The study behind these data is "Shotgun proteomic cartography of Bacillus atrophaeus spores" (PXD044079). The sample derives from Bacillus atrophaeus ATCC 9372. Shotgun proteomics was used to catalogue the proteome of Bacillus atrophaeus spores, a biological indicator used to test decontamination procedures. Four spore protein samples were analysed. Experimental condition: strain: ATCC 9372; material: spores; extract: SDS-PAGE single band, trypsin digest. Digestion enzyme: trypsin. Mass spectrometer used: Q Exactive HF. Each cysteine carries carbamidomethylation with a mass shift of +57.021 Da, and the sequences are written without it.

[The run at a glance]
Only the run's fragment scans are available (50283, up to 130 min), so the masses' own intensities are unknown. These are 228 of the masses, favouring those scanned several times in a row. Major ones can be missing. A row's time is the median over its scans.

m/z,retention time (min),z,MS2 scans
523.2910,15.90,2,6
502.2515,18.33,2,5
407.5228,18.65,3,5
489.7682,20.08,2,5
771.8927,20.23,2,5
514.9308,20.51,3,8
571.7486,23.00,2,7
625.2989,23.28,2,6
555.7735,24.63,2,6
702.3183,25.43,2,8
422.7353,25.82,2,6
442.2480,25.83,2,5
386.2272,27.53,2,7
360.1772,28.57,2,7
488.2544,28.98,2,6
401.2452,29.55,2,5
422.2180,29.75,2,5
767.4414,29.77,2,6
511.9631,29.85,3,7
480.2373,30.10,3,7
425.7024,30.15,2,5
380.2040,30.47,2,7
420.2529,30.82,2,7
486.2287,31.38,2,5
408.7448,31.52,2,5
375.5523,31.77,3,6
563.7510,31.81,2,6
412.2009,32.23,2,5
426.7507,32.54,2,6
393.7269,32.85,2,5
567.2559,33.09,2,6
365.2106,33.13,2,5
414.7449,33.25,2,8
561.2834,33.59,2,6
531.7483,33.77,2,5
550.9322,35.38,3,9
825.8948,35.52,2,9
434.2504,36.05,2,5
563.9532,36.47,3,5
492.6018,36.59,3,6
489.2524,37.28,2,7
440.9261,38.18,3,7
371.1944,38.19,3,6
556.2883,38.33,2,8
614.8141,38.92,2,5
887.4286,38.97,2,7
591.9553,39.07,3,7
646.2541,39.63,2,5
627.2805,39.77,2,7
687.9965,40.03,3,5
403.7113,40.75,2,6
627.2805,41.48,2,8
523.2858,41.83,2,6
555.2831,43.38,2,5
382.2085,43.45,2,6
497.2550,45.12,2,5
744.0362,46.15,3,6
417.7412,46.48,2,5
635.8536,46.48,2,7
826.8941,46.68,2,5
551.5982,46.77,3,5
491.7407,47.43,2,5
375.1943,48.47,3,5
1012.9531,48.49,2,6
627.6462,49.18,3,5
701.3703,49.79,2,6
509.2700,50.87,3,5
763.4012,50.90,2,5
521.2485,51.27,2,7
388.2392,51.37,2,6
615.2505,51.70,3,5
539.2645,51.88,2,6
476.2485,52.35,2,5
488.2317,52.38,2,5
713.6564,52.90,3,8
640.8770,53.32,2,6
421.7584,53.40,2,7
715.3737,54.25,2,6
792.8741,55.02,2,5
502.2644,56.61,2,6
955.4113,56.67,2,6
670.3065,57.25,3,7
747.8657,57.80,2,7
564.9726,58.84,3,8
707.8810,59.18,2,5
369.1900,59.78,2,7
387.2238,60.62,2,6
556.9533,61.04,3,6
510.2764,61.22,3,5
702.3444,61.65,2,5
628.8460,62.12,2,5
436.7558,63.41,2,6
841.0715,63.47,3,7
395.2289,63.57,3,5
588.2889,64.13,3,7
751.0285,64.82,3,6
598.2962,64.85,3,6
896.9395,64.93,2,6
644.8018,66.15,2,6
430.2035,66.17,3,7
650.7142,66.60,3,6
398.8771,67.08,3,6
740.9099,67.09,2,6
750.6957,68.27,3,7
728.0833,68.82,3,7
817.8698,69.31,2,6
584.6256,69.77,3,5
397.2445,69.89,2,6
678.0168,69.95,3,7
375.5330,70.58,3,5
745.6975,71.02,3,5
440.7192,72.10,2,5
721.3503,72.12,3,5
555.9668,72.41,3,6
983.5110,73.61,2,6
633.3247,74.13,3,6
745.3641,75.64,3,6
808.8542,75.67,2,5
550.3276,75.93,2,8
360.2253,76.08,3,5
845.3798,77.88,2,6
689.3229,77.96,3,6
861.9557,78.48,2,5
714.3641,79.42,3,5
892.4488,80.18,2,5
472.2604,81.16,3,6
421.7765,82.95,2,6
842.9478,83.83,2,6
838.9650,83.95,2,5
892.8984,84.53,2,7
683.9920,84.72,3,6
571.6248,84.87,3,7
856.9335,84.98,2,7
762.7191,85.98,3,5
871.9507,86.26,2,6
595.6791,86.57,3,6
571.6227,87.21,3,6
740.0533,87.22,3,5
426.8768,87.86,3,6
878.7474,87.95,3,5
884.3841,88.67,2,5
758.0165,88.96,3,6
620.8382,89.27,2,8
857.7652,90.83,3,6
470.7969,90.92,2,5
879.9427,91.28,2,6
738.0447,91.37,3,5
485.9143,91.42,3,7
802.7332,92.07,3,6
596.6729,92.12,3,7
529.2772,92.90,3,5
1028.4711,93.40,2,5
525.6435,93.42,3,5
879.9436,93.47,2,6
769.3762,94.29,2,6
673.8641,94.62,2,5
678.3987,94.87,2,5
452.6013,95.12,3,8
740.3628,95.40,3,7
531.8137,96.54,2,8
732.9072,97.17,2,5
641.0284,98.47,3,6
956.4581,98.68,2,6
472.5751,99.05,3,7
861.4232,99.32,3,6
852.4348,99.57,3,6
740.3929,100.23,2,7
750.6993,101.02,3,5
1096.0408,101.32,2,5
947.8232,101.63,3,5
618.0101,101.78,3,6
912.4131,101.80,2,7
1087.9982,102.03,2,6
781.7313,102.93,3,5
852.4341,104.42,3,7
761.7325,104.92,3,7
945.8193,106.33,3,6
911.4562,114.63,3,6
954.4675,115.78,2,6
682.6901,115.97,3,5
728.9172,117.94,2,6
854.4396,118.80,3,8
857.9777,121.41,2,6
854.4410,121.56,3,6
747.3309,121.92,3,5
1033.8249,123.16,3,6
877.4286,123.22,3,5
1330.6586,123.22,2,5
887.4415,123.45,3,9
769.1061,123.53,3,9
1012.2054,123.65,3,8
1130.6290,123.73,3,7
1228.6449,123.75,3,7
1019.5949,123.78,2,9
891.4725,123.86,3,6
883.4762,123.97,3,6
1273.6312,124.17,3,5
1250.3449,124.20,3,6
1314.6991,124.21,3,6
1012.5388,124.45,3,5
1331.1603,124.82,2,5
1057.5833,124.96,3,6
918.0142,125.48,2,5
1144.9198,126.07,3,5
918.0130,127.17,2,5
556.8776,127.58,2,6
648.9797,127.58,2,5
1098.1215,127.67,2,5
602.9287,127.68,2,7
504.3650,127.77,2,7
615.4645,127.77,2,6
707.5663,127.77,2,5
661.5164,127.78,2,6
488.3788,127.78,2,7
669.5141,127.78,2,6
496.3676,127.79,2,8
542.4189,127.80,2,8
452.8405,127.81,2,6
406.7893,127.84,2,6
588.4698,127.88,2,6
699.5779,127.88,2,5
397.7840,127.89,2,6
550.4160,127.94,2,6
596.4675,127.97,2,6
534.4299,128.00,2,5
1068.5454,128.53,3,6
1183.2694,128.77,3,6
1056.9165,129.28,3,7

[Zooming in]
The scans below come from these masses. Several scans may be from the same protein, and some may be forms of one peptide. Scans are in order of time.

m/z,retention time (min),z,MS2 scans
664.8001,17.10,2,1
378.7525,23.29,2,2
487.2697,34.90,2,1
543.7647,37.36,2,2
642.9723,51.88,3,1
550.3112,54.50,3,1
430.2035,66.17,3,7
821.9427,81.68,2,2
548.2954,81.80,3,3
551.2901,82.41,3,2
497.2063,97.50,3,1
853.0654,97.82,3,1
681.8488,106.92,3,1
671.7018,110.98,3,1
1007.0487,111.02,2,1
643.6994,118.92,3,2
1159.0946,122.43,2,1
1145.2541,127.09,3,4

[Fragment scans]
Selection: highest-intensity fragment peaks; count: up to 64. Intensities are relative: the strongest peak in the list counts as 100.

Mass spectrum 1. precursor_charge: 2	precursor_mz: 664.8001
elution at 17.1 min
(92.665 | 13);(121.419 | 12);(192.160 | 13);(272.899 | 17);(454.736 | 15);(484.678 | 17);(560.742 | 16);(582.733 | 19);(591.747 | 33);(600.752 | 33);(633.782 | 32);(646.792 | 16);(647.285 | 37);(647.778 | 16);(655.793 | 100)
Sequence: unidentified

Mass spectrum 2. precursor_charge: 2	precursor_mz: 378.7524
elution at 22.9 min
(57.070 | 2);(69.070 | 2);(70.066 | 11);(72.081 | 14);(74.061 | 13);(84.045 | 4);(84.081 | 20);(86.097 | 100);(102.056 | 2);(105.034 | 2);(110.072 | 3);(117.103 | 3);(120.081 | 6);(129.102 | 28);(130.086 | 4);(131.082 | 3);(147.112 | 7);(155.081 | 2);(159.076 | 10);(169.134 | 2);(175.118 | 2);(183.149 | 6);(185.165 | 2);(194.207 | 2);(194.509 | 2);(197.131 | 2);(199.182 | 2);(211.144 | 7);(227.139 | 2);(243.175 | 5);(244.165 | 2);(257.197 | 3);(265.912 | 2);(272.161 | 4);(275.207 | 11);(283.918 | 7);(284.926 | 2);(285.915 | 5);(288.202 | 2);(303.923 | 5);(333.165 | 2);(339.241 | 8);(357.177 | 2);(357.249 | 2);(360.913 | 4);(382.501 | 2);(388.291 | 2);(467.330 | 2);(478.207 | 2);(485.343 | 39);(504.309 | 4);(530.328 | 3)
Sequence: TGIPLKK
Estimated confidence: near certain
Source protein: 2,3-dihydro-2,3-dihydroxybenzoate dehydrogenase (BATR1942_13820, A0ABN3ZC78)
Ion assignments: {"86.097": "imm L/I", "485.343": "y4", "129.102": "y1-H2O", "84.081": "imm K-NH3", "74.061": "a1", "70.066": "imm P", "275.207": "y2", "159.076": "b2", "339.241": "int(PLK)", "211.144": "int(IP)", "147.112": "y1", "183.149": "int(IP-CO)", "243.175": "y4^2", "272.161": "b3", "130.086": "y1-NH3", "131.082": "a2", "257.197": "y2-H2O", "388.291": "y3", "244.165": "a3", "467.330": "y4-H2O"}

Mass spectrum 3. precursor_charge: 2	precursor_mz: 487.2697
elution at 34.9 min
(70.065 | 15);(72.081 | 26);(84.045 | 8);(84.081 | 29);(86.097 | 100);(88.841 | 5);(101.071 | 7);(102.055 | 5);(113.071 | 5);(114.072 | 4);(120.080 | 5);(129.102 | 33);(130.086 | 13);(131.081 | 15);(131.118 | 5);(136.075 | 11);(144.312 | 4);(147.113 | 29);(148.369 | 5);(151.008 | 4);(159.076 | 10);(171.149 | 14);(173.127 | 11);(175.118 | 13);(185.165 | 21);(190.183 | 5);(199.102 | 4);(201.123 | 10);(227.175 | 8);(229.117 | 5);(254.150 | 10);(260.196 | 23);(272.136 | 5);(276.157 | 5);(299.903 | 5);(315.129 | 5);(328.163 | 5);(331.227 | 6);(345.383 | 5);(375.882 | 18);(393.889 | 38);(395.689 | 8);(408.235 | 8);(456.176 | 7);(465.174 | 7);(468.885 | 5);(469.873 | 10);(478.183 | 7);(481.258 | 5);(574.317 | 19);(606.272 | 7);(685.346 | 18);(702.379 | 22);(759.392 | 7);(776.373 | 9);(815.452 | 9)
Sequence: ASLQNEAIK
Estimated confidence: near certain
Source protein: GatB/YqeY domain-containing protein (BATR1942_11010, A0ABN3ZAZ7)
Ion assignments: {"86.097": "imm L/I", "129.102": "y1-H2O", "147.113": "y1", "84.081": "imm K-NH3", "260.196": "y2", "702.379": "y6", "574.317": "y5", "685.346": "y6-NH3", "131.081": "a2", "130.086": "y1-NH3", "159.076": "b2", "254.150": "b3-H2O", "815.452": "y7", "84.045": "imm E-H2O", "408.235": "y7^2", "101.071": "imm Q", "102.055": "imm E", "315.129": "int(NEA)"}

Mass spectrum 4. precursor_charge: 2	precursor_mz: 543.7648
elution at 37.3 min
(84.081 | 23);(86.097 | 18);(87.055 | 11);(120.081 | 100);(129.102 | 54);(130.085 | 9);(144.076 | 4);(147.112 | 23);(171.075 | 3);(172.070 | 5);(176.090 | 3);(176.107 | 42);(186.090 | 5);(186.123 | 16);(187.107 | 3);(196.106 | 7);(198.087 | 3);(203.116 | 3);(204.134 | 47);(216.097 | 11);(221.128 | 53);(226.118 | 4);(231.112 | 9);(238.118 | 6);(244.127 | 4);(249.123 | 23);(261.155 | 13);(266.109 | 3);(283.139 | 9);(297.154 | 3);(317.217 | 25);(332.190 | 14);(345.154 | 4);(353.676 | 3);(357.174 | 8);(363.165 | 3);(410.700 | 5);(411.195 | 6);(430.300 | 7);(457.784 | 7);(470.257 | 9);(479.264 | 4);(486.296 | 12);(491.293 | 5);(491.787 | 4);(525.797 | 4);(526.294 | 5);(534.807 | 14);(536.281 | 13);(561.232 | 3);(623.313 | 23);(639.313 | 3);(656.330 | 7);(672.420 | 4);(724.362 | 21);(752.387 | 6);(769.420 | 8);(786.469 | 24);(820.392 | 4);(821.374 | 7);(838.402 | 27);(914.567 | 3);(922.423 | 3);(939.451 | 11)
Sequence: FYDNNKTGK
Estimated confidence: toss-up
Source protein: ABC lipid transporter (ATP-binding protein) (BATR1942_16575, A0ABM5M2A0), if the peptide is right
Ion assignments: {"120.081": "imm F", "129.102": "y1-H2O", "204.134": "y2", "147.112": "y1", "84.081": "imm K-NH3", "186.123": "y2-H2O", "87.055": "imm N", "939.451": "y8", "130.085": "y1-NH3", "283.139": "a2", "922.423": "b8-H2O", "187.107": "y2-NH3"}
Further peaks fit a co-eluting peptide: NGKNELLLGK [z=2] - b2 172.070, y3 317.217, y4 430.300, b7 769.420, y7 786.469, y8 914.567

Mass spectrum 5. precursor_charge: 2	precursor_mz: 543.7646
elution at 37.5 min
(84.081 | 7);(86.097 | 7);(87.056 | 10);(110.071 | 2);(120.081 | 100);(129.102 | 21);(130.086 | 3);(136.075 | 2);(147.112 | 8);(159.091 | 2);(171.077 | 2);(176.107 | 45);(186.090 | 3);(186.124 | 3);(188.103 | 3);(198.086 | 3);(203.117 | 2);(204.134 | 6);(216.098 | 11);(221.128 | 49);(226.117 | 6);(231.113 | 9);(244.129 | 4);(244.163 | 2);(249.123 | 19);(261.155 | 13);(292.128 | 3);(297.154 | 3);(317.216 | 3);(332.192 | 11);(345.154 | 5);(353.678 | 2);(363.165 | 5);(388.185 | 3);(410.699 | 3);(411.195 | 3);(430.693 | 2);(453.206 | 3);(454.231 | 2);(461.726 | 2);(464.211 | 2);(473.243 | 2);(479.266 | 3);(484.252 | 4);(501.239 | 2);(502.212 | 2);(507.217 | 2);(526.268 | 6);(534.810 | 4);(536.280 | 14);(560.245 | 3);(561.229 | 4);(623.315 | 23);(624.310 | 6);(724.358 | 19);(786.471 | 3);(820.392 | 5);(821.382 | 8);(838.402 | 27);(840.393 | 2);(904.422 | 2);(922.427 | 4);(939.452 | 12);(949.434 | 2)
Sequence: FYDNNKTGK
Estimated confidence: toss-up
Source protein: ABC lipid transporter (ATP-binding protein) (BATR1942_16575, A0ABM5M2A0), if the peptide is right
Ion assignments: {"120.081": "imm F", "129.102": "y1-H2O", "939.452": "y8", "87.056": "imm N", "147.112": "y1", "84.081": "imm K-NH3", "204.134": "y2", "922.427": "y8-NH3", "130.086": "y1-NH3", "186.124": "y2-H2O", "461.726": "y8-NH3^2", "136.075": "imm Y"}

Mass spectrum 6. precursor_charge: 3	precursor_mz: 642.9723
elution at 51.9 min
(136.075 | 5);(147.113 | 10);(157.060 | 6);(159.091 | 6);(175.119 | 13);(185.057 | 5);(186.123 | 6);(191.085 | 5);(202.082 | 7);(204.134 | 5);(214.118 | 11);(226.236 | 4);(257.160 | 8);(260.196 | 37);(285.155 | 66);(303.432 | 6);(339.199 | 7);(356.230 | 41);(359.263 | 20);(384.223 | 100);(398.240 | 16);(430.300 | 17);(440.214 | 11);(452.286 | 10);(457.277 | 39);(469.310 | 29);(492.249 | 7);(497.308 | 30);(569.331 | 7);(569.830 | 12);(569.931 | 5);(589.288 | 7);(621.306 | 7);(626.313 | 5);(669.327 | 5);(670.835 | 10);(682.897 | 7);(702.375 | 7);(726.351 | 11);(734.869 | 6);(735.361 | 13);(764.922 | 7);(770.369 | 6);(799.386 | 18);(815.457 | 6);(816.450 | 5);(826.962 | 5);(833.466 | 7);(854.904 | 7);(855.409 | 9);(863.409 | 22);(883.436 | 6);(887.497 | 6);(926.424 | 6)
Sequence: SNQEQVREWTEEHVR
Estimated confidence: near certain
Source protein: ADP-dependent (S)-NAD(P)H-hydrate dehydratase (nnrD, A0ABM5M2P8)
Ion assignments: {"863.409": "y13^2", "799.386": "y12^2", "175.119": "y1", "726.351": "y11-NH3^2", "670.835": "y10^2", "855.409": "y13-NH3^2 13C", "257.160": "y2-NH3", "202.082": "b2", "621.306": "y9^2", "854.904": "y13-NH3^2", "770.369": "y6", "159.091": "imm W", "734.869": "y11^2", "669.327": "y5", "185.057": "b2-NH3"}

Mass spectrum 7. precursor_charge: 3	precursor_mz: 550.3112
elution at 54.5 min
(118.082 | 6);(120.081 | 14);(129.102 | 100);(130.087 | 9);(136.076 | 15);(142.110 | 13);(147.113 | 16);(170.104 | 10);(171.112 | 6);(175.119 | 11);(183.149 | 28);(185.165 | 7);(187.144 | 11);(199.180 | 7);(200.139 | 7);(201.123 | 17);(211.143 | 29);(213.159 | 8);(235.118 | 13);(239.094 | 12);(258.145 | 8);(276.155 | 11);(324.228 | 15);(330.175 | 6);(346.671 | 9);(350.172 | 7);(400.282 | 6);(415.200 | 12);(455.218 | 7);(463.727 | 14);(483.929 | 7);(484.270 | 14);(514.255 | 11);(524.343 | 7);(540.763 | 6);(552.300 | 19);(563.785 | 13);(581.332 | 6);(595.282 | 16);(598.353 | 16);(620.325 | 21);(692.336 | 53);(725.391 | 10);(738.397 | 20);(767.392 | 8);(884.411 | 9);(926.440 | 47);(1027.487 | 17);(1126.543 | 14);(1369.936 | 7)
Sequence: KAPIIVTPHPGEFSR
Estimated confidence: near certain
Source protein: ADP-dependent (S)-NAD(P)H-hydrate dehydratase (nnrD, A0ABM5M2P8)
Ion assignments: {"692.336": "y6", "926.440": "y8", "620.325": "y11^2", "1027.487": "y9", "595.282": "y5", "324.228": "int(PII)", "120.081": "imm F", "1126.543": "y10", "463.727": "y8^2", "563.785": "y10^2", "415.200": "y7^2", "514.255": "y9^2", "175.119": "y1", "725.391": "y13^2", "346.671": "y6^2", "200.139": "b2", "524.343": "int(PIIVT)", "455.218": "y8-NH3^2", "483.929": "y13^3"}

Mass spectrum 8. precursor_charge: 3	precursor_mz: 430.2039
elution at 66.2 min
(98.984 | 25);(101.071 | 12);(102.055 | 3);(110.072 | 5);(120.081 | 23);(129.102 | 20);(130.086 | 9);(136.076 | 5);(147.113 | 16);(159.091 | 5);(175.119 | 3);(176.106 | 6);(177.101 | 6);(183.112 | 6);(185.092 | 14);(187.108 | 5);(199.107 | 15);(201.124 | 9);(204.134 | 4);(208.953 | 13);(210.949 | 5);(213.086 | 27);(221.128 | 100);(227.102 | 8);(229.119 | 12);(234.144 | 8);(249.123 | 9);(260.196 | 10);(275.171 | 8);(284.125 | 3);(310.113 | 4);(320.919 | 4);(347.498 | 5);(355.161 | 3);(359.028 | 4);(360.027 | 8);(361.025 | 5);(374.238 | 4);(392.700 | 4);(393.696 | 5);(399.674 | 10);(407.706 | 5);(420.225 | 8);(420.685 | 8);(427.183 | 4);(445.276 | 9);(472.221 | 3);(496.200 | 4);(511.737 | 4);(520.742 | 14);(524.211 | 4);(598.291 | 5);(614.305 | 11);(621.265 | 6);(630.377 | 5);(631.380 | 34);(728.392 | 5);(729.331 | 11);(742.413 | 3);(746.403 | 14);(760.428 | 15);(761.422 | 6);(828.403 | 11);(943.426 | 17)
Sequence: no peptide assigned

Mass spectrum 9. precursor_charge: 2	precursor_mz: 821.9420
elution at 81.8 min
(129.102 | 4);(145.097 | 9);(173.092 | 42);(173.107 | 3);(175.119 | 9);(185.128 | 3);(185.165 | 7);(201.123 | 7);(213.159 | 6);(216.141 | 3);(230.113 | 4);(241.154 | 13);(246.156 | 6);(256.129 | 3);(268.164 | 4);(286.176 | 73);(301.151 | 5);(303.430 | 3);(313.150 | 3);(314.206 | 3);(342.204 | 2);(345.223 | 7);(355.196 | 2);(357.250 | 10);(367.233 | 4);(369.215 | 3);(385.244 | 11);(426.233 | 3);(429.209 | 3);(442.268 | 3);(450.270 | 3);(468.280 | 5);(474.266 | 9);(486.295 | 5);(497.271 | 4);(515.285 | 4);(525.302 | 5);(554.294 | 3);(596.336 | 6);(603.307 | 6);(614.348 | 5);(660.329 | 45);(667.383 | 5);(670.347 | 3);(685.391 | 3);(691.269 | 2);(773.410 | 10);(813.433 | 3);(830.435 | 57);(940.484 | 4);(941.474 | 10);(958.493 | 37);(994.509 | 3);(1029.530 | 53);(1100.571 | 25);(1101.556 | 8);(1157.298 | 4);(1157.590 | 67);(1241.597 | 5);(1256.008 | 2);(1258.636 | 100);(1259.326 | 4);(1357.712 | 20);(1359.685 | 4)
Sequence: TALVTGAAQGIGEEVAR
Estimated confidence: near certain
Source protein: 2,3-dihydro-2,3-dihydroxybenzoate dehydrogenase (BATR1942_13820, A0ABN3ZC78)
Ion assignments: {"1258.636": "y13", "286.176": "b3", "1157.590": "y12", "830.435": "y8", "1029.530": "y10", "660.329": "y6", "173.092": "b2", "958.493": "y9", "1100.571": "y11", "1357.712": "y14", "385.244": "b4", "941.474": "y9-NH3", "357.250": "a4", "773.410": "y7", "145.097": "a2", "474.266": "y4", "175.119": "y1", "201.123": "int(VT)", "185.165": "int(LV-CO)", "345.223": "y3", "603.307": "y5", "596.336": "b7-H2O", "246.156": "y2", "213.159": "int(LV)", "614.348": "b7", "486.295": "b5", "468.280": "b5-H2O", "525.302": "b6-H2O", "301.151": "int(TGAA)", "367.233": "b4-H2O", "940.484": "y9-H2O", "230.113": "int(TGA)", "268.164": "b3-H2O", "314.206": "int(LVT)", "185.128": "int(AL)", "685.391": "b8", "670.347": "y14-H2O^2"}

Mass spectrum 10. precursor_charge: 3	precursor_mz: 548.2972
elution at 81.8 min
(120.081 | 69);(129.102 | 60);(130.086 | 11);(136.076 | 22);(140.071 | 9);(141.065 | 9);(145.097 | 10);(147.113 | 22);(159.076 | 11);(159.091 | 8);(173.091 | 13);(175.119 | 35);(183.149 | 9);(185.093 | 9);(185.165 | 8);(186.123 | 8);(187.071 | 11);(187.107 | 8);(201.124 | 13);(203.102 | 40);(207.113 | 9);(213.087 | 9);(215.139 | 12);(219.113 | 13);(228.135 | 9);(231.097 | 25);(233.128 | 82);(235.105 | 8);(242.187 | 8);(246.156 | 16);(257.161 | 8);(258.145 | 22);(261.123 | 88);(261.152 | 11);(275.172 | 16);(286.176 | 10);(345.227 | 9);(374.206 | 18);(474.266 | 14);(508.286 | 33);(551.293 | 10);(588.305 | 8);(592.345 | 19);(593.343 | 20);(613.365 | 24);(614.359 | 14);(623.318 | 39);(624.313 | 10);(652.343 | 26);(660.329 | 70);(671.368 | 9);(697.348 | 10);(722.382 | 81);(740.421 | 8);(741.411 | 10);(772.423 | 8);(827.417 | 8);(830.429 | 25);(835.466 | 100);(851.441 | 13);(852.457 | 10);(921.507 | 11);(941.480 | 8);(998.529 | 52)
Same neutral mass as scan 9, in a different charge state and at about the same time. Recurring here: that scan's b2, b3, y1, y2, y3, y4, y6 and y8.
Sequence: TALVTGAAQGIGEEVAR
Estimated confidence: near certain
Source protein: 2,3-dihydro-2,3-dihydroxybenzoate dehydrogenase (BATR1942_13820, A0ABN3ZC78)
Ion assignments: {"660.329": "y6", "175.119": "y1", "830.429": "y8", "246.156": "y2", "474.266": "y4", "173.091": "b2", "286.176": "b3", "145.097": "a2", "852.457": "b10-H2O", "345.227": "y3"}

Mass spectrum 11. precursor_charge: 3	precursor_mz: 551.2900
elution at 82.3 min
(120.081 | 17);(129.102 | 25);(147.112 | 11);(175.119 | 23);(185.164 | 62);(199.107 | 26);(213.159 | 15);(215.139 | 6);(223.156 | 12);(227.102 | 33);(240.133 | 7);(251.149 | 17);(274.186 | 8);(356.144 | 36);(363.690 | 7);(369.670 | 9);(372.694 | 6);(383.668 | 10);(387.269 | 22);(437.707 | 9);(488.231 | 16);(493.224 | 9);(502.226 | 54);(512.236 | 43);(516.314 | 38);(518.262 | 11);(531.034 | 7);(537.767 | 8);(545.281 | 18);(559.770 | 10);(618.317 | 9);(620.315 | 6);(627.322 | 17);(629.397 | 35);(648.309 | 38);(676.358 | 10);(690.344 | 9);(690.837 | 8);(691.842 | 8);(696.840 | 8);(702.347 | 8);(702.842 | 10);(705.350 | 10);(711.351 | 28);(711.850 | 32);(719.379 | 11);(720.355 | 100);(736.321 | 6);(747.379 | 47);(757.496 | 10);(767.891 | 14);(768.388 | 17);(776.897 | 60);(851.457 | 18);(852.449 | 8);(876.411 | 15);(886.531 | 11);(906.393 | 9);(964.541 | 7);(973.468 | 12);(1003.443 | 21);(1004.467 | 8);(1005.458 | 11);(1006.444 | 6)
Sequence: unknown

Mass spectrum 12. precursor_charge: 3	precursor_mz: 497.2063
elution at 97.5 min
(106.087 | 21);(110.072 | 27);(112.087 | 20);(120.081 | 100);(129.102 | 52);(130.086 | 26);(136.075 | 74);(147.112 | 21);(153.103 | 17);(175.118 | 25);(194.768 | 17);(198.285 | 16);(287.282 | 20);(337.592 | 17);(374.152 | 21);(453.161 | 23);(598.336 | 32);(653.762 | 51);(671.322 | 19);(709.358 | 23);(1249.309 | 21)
Sequence: no confident match

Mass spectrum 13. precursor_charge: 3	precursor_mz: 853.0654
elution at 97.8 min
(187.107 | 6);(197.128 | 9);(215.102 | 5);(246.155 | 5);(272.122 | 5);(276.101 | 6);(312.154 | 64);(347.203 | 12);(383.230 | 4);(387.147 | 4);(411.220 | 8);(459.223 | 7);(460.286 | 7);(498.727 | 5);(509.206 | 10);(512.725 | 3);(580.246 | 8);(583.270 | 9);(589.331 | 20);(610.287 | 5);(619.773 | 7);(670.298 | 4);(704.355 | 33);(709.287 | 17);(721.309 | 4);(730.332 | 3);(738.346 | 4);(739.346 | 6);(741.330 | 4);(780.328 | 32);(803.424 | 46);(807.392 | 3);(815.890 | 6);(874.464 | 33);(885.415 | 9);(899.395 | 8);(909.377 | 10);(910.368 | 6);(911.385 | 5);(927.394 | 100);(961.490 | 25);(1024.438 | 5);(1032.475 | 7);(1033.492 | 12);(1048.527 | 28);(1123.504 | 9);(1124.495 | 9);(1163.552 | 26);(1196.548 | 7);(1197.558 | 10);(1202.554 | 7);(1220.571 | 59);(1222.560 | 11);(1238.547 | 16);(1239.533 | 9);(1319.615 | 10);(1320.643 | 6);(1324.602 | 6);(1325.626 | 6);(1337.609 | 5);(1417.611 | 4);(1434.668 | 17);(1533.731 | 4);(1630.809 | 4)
Sequence: ADGHQAEAFPVDVGDSSAVDEITAR
Estimated confidence: near certain
Source protein: 2,3-dihydro-2,3-dihydroxybenzoate dehydrogenase (BATR1942_13820, A0ABN3ZC78)
Ion assignments: {"927.394": "b9", "312.154": "int(PVD)", "1220.571": "y12", "803.424": "y7", "704.355": "y6", "874.464": "y8", "780.328": "b8", "1048.527": "y10", "1163.552": "y11", "961.490": "y9", "589.331": "y5", "1434.668": "y14", "709.287": "b7", "1238.547": "b12", "347.203": "y3", "909.377": "b9-H2O", "509.206": "b5", "1123.504": "b11", "583.270": "int(PVDVGD)", "197.128": "int(PV)", "899.395": "a9", "580.246": "b6", "411.220": "int(PVDV)", "460.286": "y4", "459.223": "int(FPVD)", "619.773": "b12^2", "1202.554": "y12-H2O", "815.890": "y16^2", "910.368": "b9-NH3", "187.107": "int(VD-CO)", "272.122": "int(AEA)", "1024.438": "b10", "215.102": "int(VD)", "246.155": "y2", "1337.609": "b13", "1533.731": "y15", "387.147": "int(DVGD)", "807.392": "y16-NH3^2", "512.725": "b10^2"}

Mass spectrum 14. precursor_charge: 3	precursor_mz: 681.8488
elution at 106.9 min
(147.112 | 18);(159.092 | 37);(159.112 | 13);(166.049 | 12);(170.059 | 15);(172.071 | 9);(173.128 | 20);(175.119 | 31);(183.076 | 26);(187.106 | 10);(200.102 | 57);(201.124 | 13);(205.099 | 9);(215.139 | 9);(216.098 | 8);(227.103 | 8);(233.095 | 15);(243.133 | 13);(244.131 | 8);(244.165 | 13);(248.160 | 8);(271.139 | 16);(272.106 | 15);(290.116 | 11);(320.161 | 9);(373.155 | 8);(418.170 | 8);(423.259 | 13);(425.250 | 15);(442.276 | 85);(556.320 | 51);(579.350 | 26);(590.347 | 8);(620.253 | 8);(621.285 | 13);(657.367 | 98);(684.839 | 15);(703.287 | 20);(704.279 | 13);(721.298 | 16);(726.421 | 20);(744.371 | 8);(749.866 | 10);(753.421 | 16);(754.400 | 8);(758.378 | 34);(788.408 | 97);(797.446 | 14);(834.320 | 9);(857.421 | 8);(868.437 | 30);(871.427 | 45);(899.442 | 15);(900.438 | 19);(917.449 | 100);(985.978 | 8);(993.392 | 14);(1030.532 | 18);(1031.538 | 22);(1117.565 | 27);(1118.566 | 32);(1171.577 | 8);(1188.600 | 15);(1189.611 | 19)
Sequence: unidentified
Some peaks fit a peptide that may have been co-isolated: AQASMMTMASLEMTNPAVR [z=3] - y1 175.119, b2 200.102, b3 271.139, y4 442.276, y5 556.320, b6 620.253, y6 657.367, b7 721.298, y7 788.408, y8 917.449, y9 1030.532, y10 1117.565, y11 1188.600

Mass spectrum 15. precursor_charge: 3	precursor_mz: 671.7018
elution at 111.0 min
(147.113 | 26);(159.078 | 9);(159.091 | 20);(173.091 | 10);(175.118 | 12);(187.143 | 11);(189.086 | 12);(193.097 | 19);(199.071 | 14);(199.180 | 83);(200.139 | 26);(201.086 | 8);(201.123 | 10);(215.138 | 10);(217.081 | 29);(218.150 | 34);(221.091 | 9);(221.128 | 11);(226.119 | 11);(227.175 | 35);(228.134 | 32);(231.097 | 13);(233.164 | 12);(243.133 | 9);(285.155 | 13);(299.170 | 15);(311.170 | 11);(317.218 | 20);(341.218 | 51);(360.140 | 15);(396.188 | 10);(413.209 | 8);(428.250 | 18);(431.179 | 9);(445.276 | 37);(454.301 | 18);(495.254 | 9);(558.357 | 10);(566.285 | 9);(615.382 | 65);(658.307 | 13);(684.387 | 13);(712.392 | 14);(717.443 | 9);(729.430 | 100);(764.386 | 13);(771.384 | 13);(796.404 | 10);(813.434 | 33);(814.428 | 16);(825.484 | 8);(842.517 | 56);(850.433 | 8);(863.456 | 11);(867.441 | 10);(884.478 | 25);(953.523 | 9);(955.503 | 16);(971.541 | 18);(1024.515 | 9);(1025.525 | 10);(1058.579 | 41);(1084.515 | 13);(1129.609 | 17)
Sequence: LINITEEAASELNGIQVAK
Estimated confidence: near certain
Source protein: 5'-methylthioadenosine/S-adenosylhomocysteine nucleosidase (mtnN, A0ABM5LZJ8)
Ion assignments: {"729.430": "y7", "199.180": "a2", "615.382": "y6", "842.517": "y8", "341.218": "b3", "1058.579": "y10", "445.276": "y4", "227.175": "b2", "218.150": "y2", "813.434": "b7", "228.134": "int(IN)", "217.081": "int(SE)", "200.139": "y2-H2O", "147.113": "y1", "884.478": "b8", "317.218": "y3", "971.541": "y9", "428.250": "y4-NH3", "454.301": "b4", "1129.609": "y11", "955.503": "b9", "360.140": "int(TEE)", "299.170": "int(GIQ)", "712.392": "y7-NH3", "199.071": "int(SE-H2O)", "285.155": "int(LNG)", "771.384": "y15-H2O^2", "684.387": "b6", "231.097": "int(TE)", "189.086": "int(SE-CO)", "187.143": "int(IT-CO)", "201.123": "y2-NH3", "867.441": "b8-NH3", "558.357": "y5", "1025.525": "b10-NH3", "173.091": "int(EA-CO)", "215.138": "int(IT)", "796.404": "b7-NH3", "243.133": "int(EL)", "159.078": "int(AS)", "1024.515": "b10-H2O", "953.523": "y9-H2O", "431.179": "int(TEEA)", "201.086": "int(EA)", "825.484": "y8-NH3"}

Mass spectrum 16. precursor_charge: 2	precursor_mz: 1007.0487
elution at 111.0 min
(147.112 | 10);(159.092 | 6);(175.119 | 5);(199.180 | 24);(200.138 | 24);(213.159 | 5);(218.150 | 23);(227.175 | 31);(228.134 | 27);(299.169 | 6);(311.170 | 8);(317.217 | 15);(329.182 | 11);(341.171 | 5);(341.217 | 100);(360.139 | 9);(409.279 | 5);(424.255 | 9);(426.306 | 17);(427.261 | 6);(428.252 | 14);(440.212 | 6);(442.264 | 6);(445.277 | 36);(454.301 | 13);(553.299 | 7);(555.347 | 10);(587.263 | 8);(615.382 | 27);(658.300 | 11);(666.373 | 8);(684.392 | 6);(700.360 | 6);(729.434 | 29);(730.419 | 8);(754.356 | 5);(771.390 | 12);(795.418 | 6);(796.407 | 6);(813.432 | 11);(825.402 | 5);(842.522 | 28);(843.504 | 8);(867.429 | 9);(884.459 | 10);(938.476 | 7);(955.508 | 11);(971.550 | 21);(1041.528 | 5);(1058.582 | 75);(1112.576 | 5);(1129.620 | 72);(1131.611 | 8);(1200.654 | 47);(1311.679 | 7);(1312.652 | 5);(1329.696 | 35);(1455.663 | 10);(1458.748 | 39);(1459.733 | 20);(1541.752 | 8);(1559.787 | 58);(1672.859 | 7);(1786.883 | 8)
The same neutral mass as scan 15, at another charge and at about the same time. Recurring here: scan 15's y1, y2, y3, y4, y6, y9, y10 and y11.
Sequence: LINITEEAASELNGIQVAK
Estimated confidence: near certain
Source protein: 5'-methylthioadenosine/S-adenosylhomocysteine nucleosidase (mtnN, A0ABM5LZJ8)
Ion assignments: {"341.217": "b3", "1058.582": "y10", "1129.620": "y11", "1559.787": "y15", "1200.654": "y12", "1458.748": "y14", "445.277": "y4", "1329.696": "y13", "227.175": "b2", "228.134": "int(IN)", "615.382": "y6", "200.138": "y2-H2O", "199.180": "a2", "218.150": "y2", "971.550": "y9", "426.306": "a4", "317.217": "y3", "428.252": "y4-NH3", "454.301": "b4", "771.390": "y15-H2O^2", "955.508": "b9", "813.432": "b7", "329.182": "int(NIT)", "147.112": "y1", "555.347": "b5", "360.139": "int(TEE)", "311.170": "int(NIT-H2O)", "1311.679": "y13-H2O", "1672.859": "y16", "938.476": "b9-NH3", "796.407": "b7-NH3", "442.264": "int(INIT)", "299.169": "int(GIQ)", "795.418": "b7-H2O", "684.392": "b6"}

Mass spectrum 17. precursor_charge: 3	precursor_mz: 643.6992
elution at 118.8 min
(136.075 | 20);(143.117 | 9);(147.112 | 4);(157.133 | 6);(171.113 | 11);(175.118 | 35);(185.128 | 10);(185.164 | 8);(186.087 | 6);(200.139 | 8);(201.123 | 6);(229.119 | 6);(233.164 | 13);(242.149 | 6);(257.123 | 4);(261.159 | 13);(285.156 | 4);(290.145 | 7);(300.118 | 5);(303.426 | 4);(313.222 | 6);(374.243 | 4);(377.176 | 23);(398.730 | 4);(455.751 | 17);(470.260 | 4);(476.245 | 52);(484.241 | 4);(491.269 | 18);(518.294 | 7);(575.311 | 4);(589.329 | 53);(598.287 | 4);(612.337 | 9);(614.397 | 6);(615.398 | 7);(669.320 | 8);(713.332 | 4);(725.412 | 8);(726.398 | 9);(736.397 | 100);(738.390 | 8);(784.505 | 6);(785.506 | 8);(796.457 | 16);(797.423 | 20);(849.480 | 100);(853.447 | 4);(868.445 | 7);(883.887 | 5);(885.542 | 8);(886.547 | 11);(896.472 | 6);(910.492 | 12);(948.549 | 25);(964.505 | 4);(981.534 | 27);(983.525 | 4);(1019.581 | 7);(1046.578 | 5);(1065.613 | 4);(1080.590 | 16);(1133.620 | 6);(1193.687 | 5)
Sequence: IAKPSDIANAVLFLVSDR
Estimated confidence: near certain
Source protein: 2,3-dihydro-2,3-dihydroxybenzoate dehydrogenase (BATR1942_13820, A0ABN3ZC78)
Ion assignments: {"849.480": "y7", "736.397": "y6", "589.329": "y5", "476.245": "y4", "175.118": "y1", "981.534": "b10", "948.549": "y8", "377.176": "y3", "491.269": "b10^2", "455.751": "b9^2", "796.457": "b8", "1080.590": "b11", "261.159": "int(LF)", "233.164": "int(LF-CO)", "910.492": "b9", "185.128": "b2", "612.337": "b6", "725.412": "b7", "200.139": "int(AK)", "1019.581": "y9", "290.145": "y2", "186.087": "int(AN)", "229.119": "int(DI)", "157.133": "a2", "313.222": "b3", "1133.620": "y10", "201.123": "int(DI-CO)", "1193.687": "b12", "300.118": "int(PSD)", "285.156": "int(NAV)", "484.241": "int(PSDIA)", "964.505": "b10-NH3", "374.243": "int(LFL)", "398.730": "b8^2", "257.123": "int(ANA)"}
Further peaks fit a co-eluting peptide: VAAVEAEGDAQTGINIVLR [z=3] - b2 171.113, b3 242.149, b5 470.260, y5 614.397, y7 784.505, y8 885.542

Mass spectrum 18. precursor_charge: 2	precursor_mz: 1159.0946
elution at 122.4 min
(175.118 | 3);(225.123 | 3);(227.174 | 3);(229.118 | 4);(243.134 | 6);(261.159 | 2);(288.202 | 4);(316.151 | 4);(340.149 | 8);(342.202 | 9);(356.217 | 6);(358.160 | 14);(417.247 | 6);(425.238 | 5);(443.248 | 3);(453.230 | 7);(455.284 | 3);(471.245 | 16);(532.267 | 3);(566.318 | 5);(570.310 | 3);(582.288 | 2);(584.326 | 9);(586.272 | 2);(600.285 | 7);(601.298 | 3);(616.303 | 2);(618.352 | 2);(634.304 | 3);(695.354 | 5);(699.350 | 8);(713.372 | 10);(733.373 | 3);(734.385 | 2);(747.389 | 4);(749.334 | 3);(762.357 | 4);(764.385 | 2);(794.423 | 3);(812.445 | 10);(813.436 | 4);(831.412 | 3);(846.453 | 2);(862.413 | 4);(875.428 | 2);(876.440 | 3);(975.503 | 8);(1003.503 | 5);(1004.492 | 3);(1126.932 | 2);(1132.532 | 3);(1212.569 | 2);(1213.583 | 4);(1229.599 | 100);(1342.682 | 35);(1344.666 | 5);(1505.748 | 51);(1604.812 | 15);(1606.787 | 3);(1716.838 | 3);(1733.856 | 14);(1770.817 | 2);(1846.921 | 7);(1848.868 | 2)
Sequence: ELDILEVYLPEQLTEDELR
Estimated confidence: near certain
Source protein: GatB/YqeY domain-containing protein (BATR1942_11010, A0ABN3ZAZ7)
Ion assignments: {"1229.599": "y10", "1505.748": "y12", "1342.682": "y11", "471.245": "b4", "1604.812": "y13", "358.160": "b3", "1733.856": "y14", "713.372": "b6", "812.445": "b7", "584.326": "b5", "342.202": "int(LDI)", "340.149": "b3-H2O", "975.503": "b8", "453.230": "b4-H2O", "1846.921": "y15", "417.247": "y3", "243.134": "b2", "356.217": "int(ILE)", "695.354": "b6-H2O", "566.318": "b5-H2O", "1003.503": "y8", "288.202": "y2", "229.118": "int(LD)", "762.357": "y6", "794.423": "b7-H2O", "175.118": "y1", "443.248": "a4", "225.123": "b2-H2O", "532.267": "y4", "1132.532": "y9", "1716.838": "y14-NH3", "455.284": "int(LDIL)", "227.174": "int(IL)", "1212.569": "y10-NH3"}

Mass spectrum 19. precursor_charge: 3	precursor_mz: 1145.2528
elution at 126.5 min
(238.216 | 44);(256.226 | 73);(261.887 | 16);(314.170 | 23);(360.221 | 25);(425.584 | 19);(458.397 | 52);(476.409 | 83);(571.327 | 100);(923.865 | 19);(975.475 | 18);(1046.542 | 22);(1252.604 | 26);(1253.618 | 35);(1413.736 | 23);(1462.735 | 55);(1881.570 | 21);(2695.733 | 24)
Sequence: none found

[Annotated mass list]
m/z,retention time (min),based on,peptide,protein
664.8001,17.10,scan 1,not assigned,-
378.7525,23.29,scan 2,TGIPLKK,"2,3-dihydro-2,3-dihydroxybenzoate dehydrogenase (A0ABN3ZC78)"
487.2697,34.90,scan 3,ASLQNEAIK,GatB/YqeY domain-containing protein (A0ABN3ZAZ7)
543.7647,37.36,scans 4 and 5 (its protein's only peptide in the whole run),FYDNNKTGK (only a guess),"ABC lipid transporter (ATP-binding protein) (A0ABM5M2A0), if the peptide is right (rests on one peptide)"
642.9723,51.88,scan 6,SNQEQVREWTEEHVR,nnrD
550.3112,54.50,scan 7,KAPIIVTPHPGEFSR,nnrD
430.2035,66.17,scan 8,not assigned,-
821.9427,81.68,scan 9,TALVTGAAQGIGEEVAR,"2,3-dihydro-2,3-dihydroxybenzoate dehydrogenase (A0ABN3ZC78)"
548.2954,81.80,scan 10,TALVTGAAQGIGEEVAR,"2,3-dihydro-2,3-dihydroxybenzoate dehydrogenase (A0ABN3ZC78)"
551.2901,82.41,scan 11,not assigned,-
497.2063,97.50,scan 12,not assigned,-
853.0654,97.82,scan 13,ADGHQAEAFPVDVGDSSAVDEITAR,"2,3-dihydro-2,3-dihydroxybenzoate dehydrogenase (A0ABN3ZC78)"
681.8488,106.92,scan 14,not assigned,-
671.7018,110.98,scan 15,LINITEEAASELNGIQVAK,mtnN
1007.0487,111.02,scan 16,LINITEEAASELNGIQVAK,mtnN
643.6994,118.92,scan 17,IAKPSDIANAVLFLVSDR,"2,3-dihydro-2,3-dihydroxybenzoate dehydrogenase (A0ABN3ZC78)"
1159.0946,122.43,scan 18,ELDILEVYLPEQLTEDELR,GatB/YqeY domain-containing protein (A0ABN3ZAZ7)
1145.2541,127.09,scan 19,not assigned,-

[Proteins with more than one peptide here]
- Scans 2, 9, 10, 13 and 17: 4 peptides of 2,3-dihydro-2,3-dihydroxybenzoate dehydrogenase (BATR1942_13820, A0ABN3ZC78). These scans cover residues 10-26, 54-78 and 218-242 of its 261 residues.
- Scans 3 and 18: 2 peptides of GatB/YqeY domain-containing protein (BATR1942_11010, A0ABN3ZAZ7). These scans cover residues 31-39 and 83-101 of its 148 residues.
- Scans 6 and 7: 2 peptides of ADP-dependent (S)-NAD(P)H-hydrate dehydratase (nnrD, A0ABM5M2P8). These scans cover residues 2-16 and 145-159 of its 280 residues.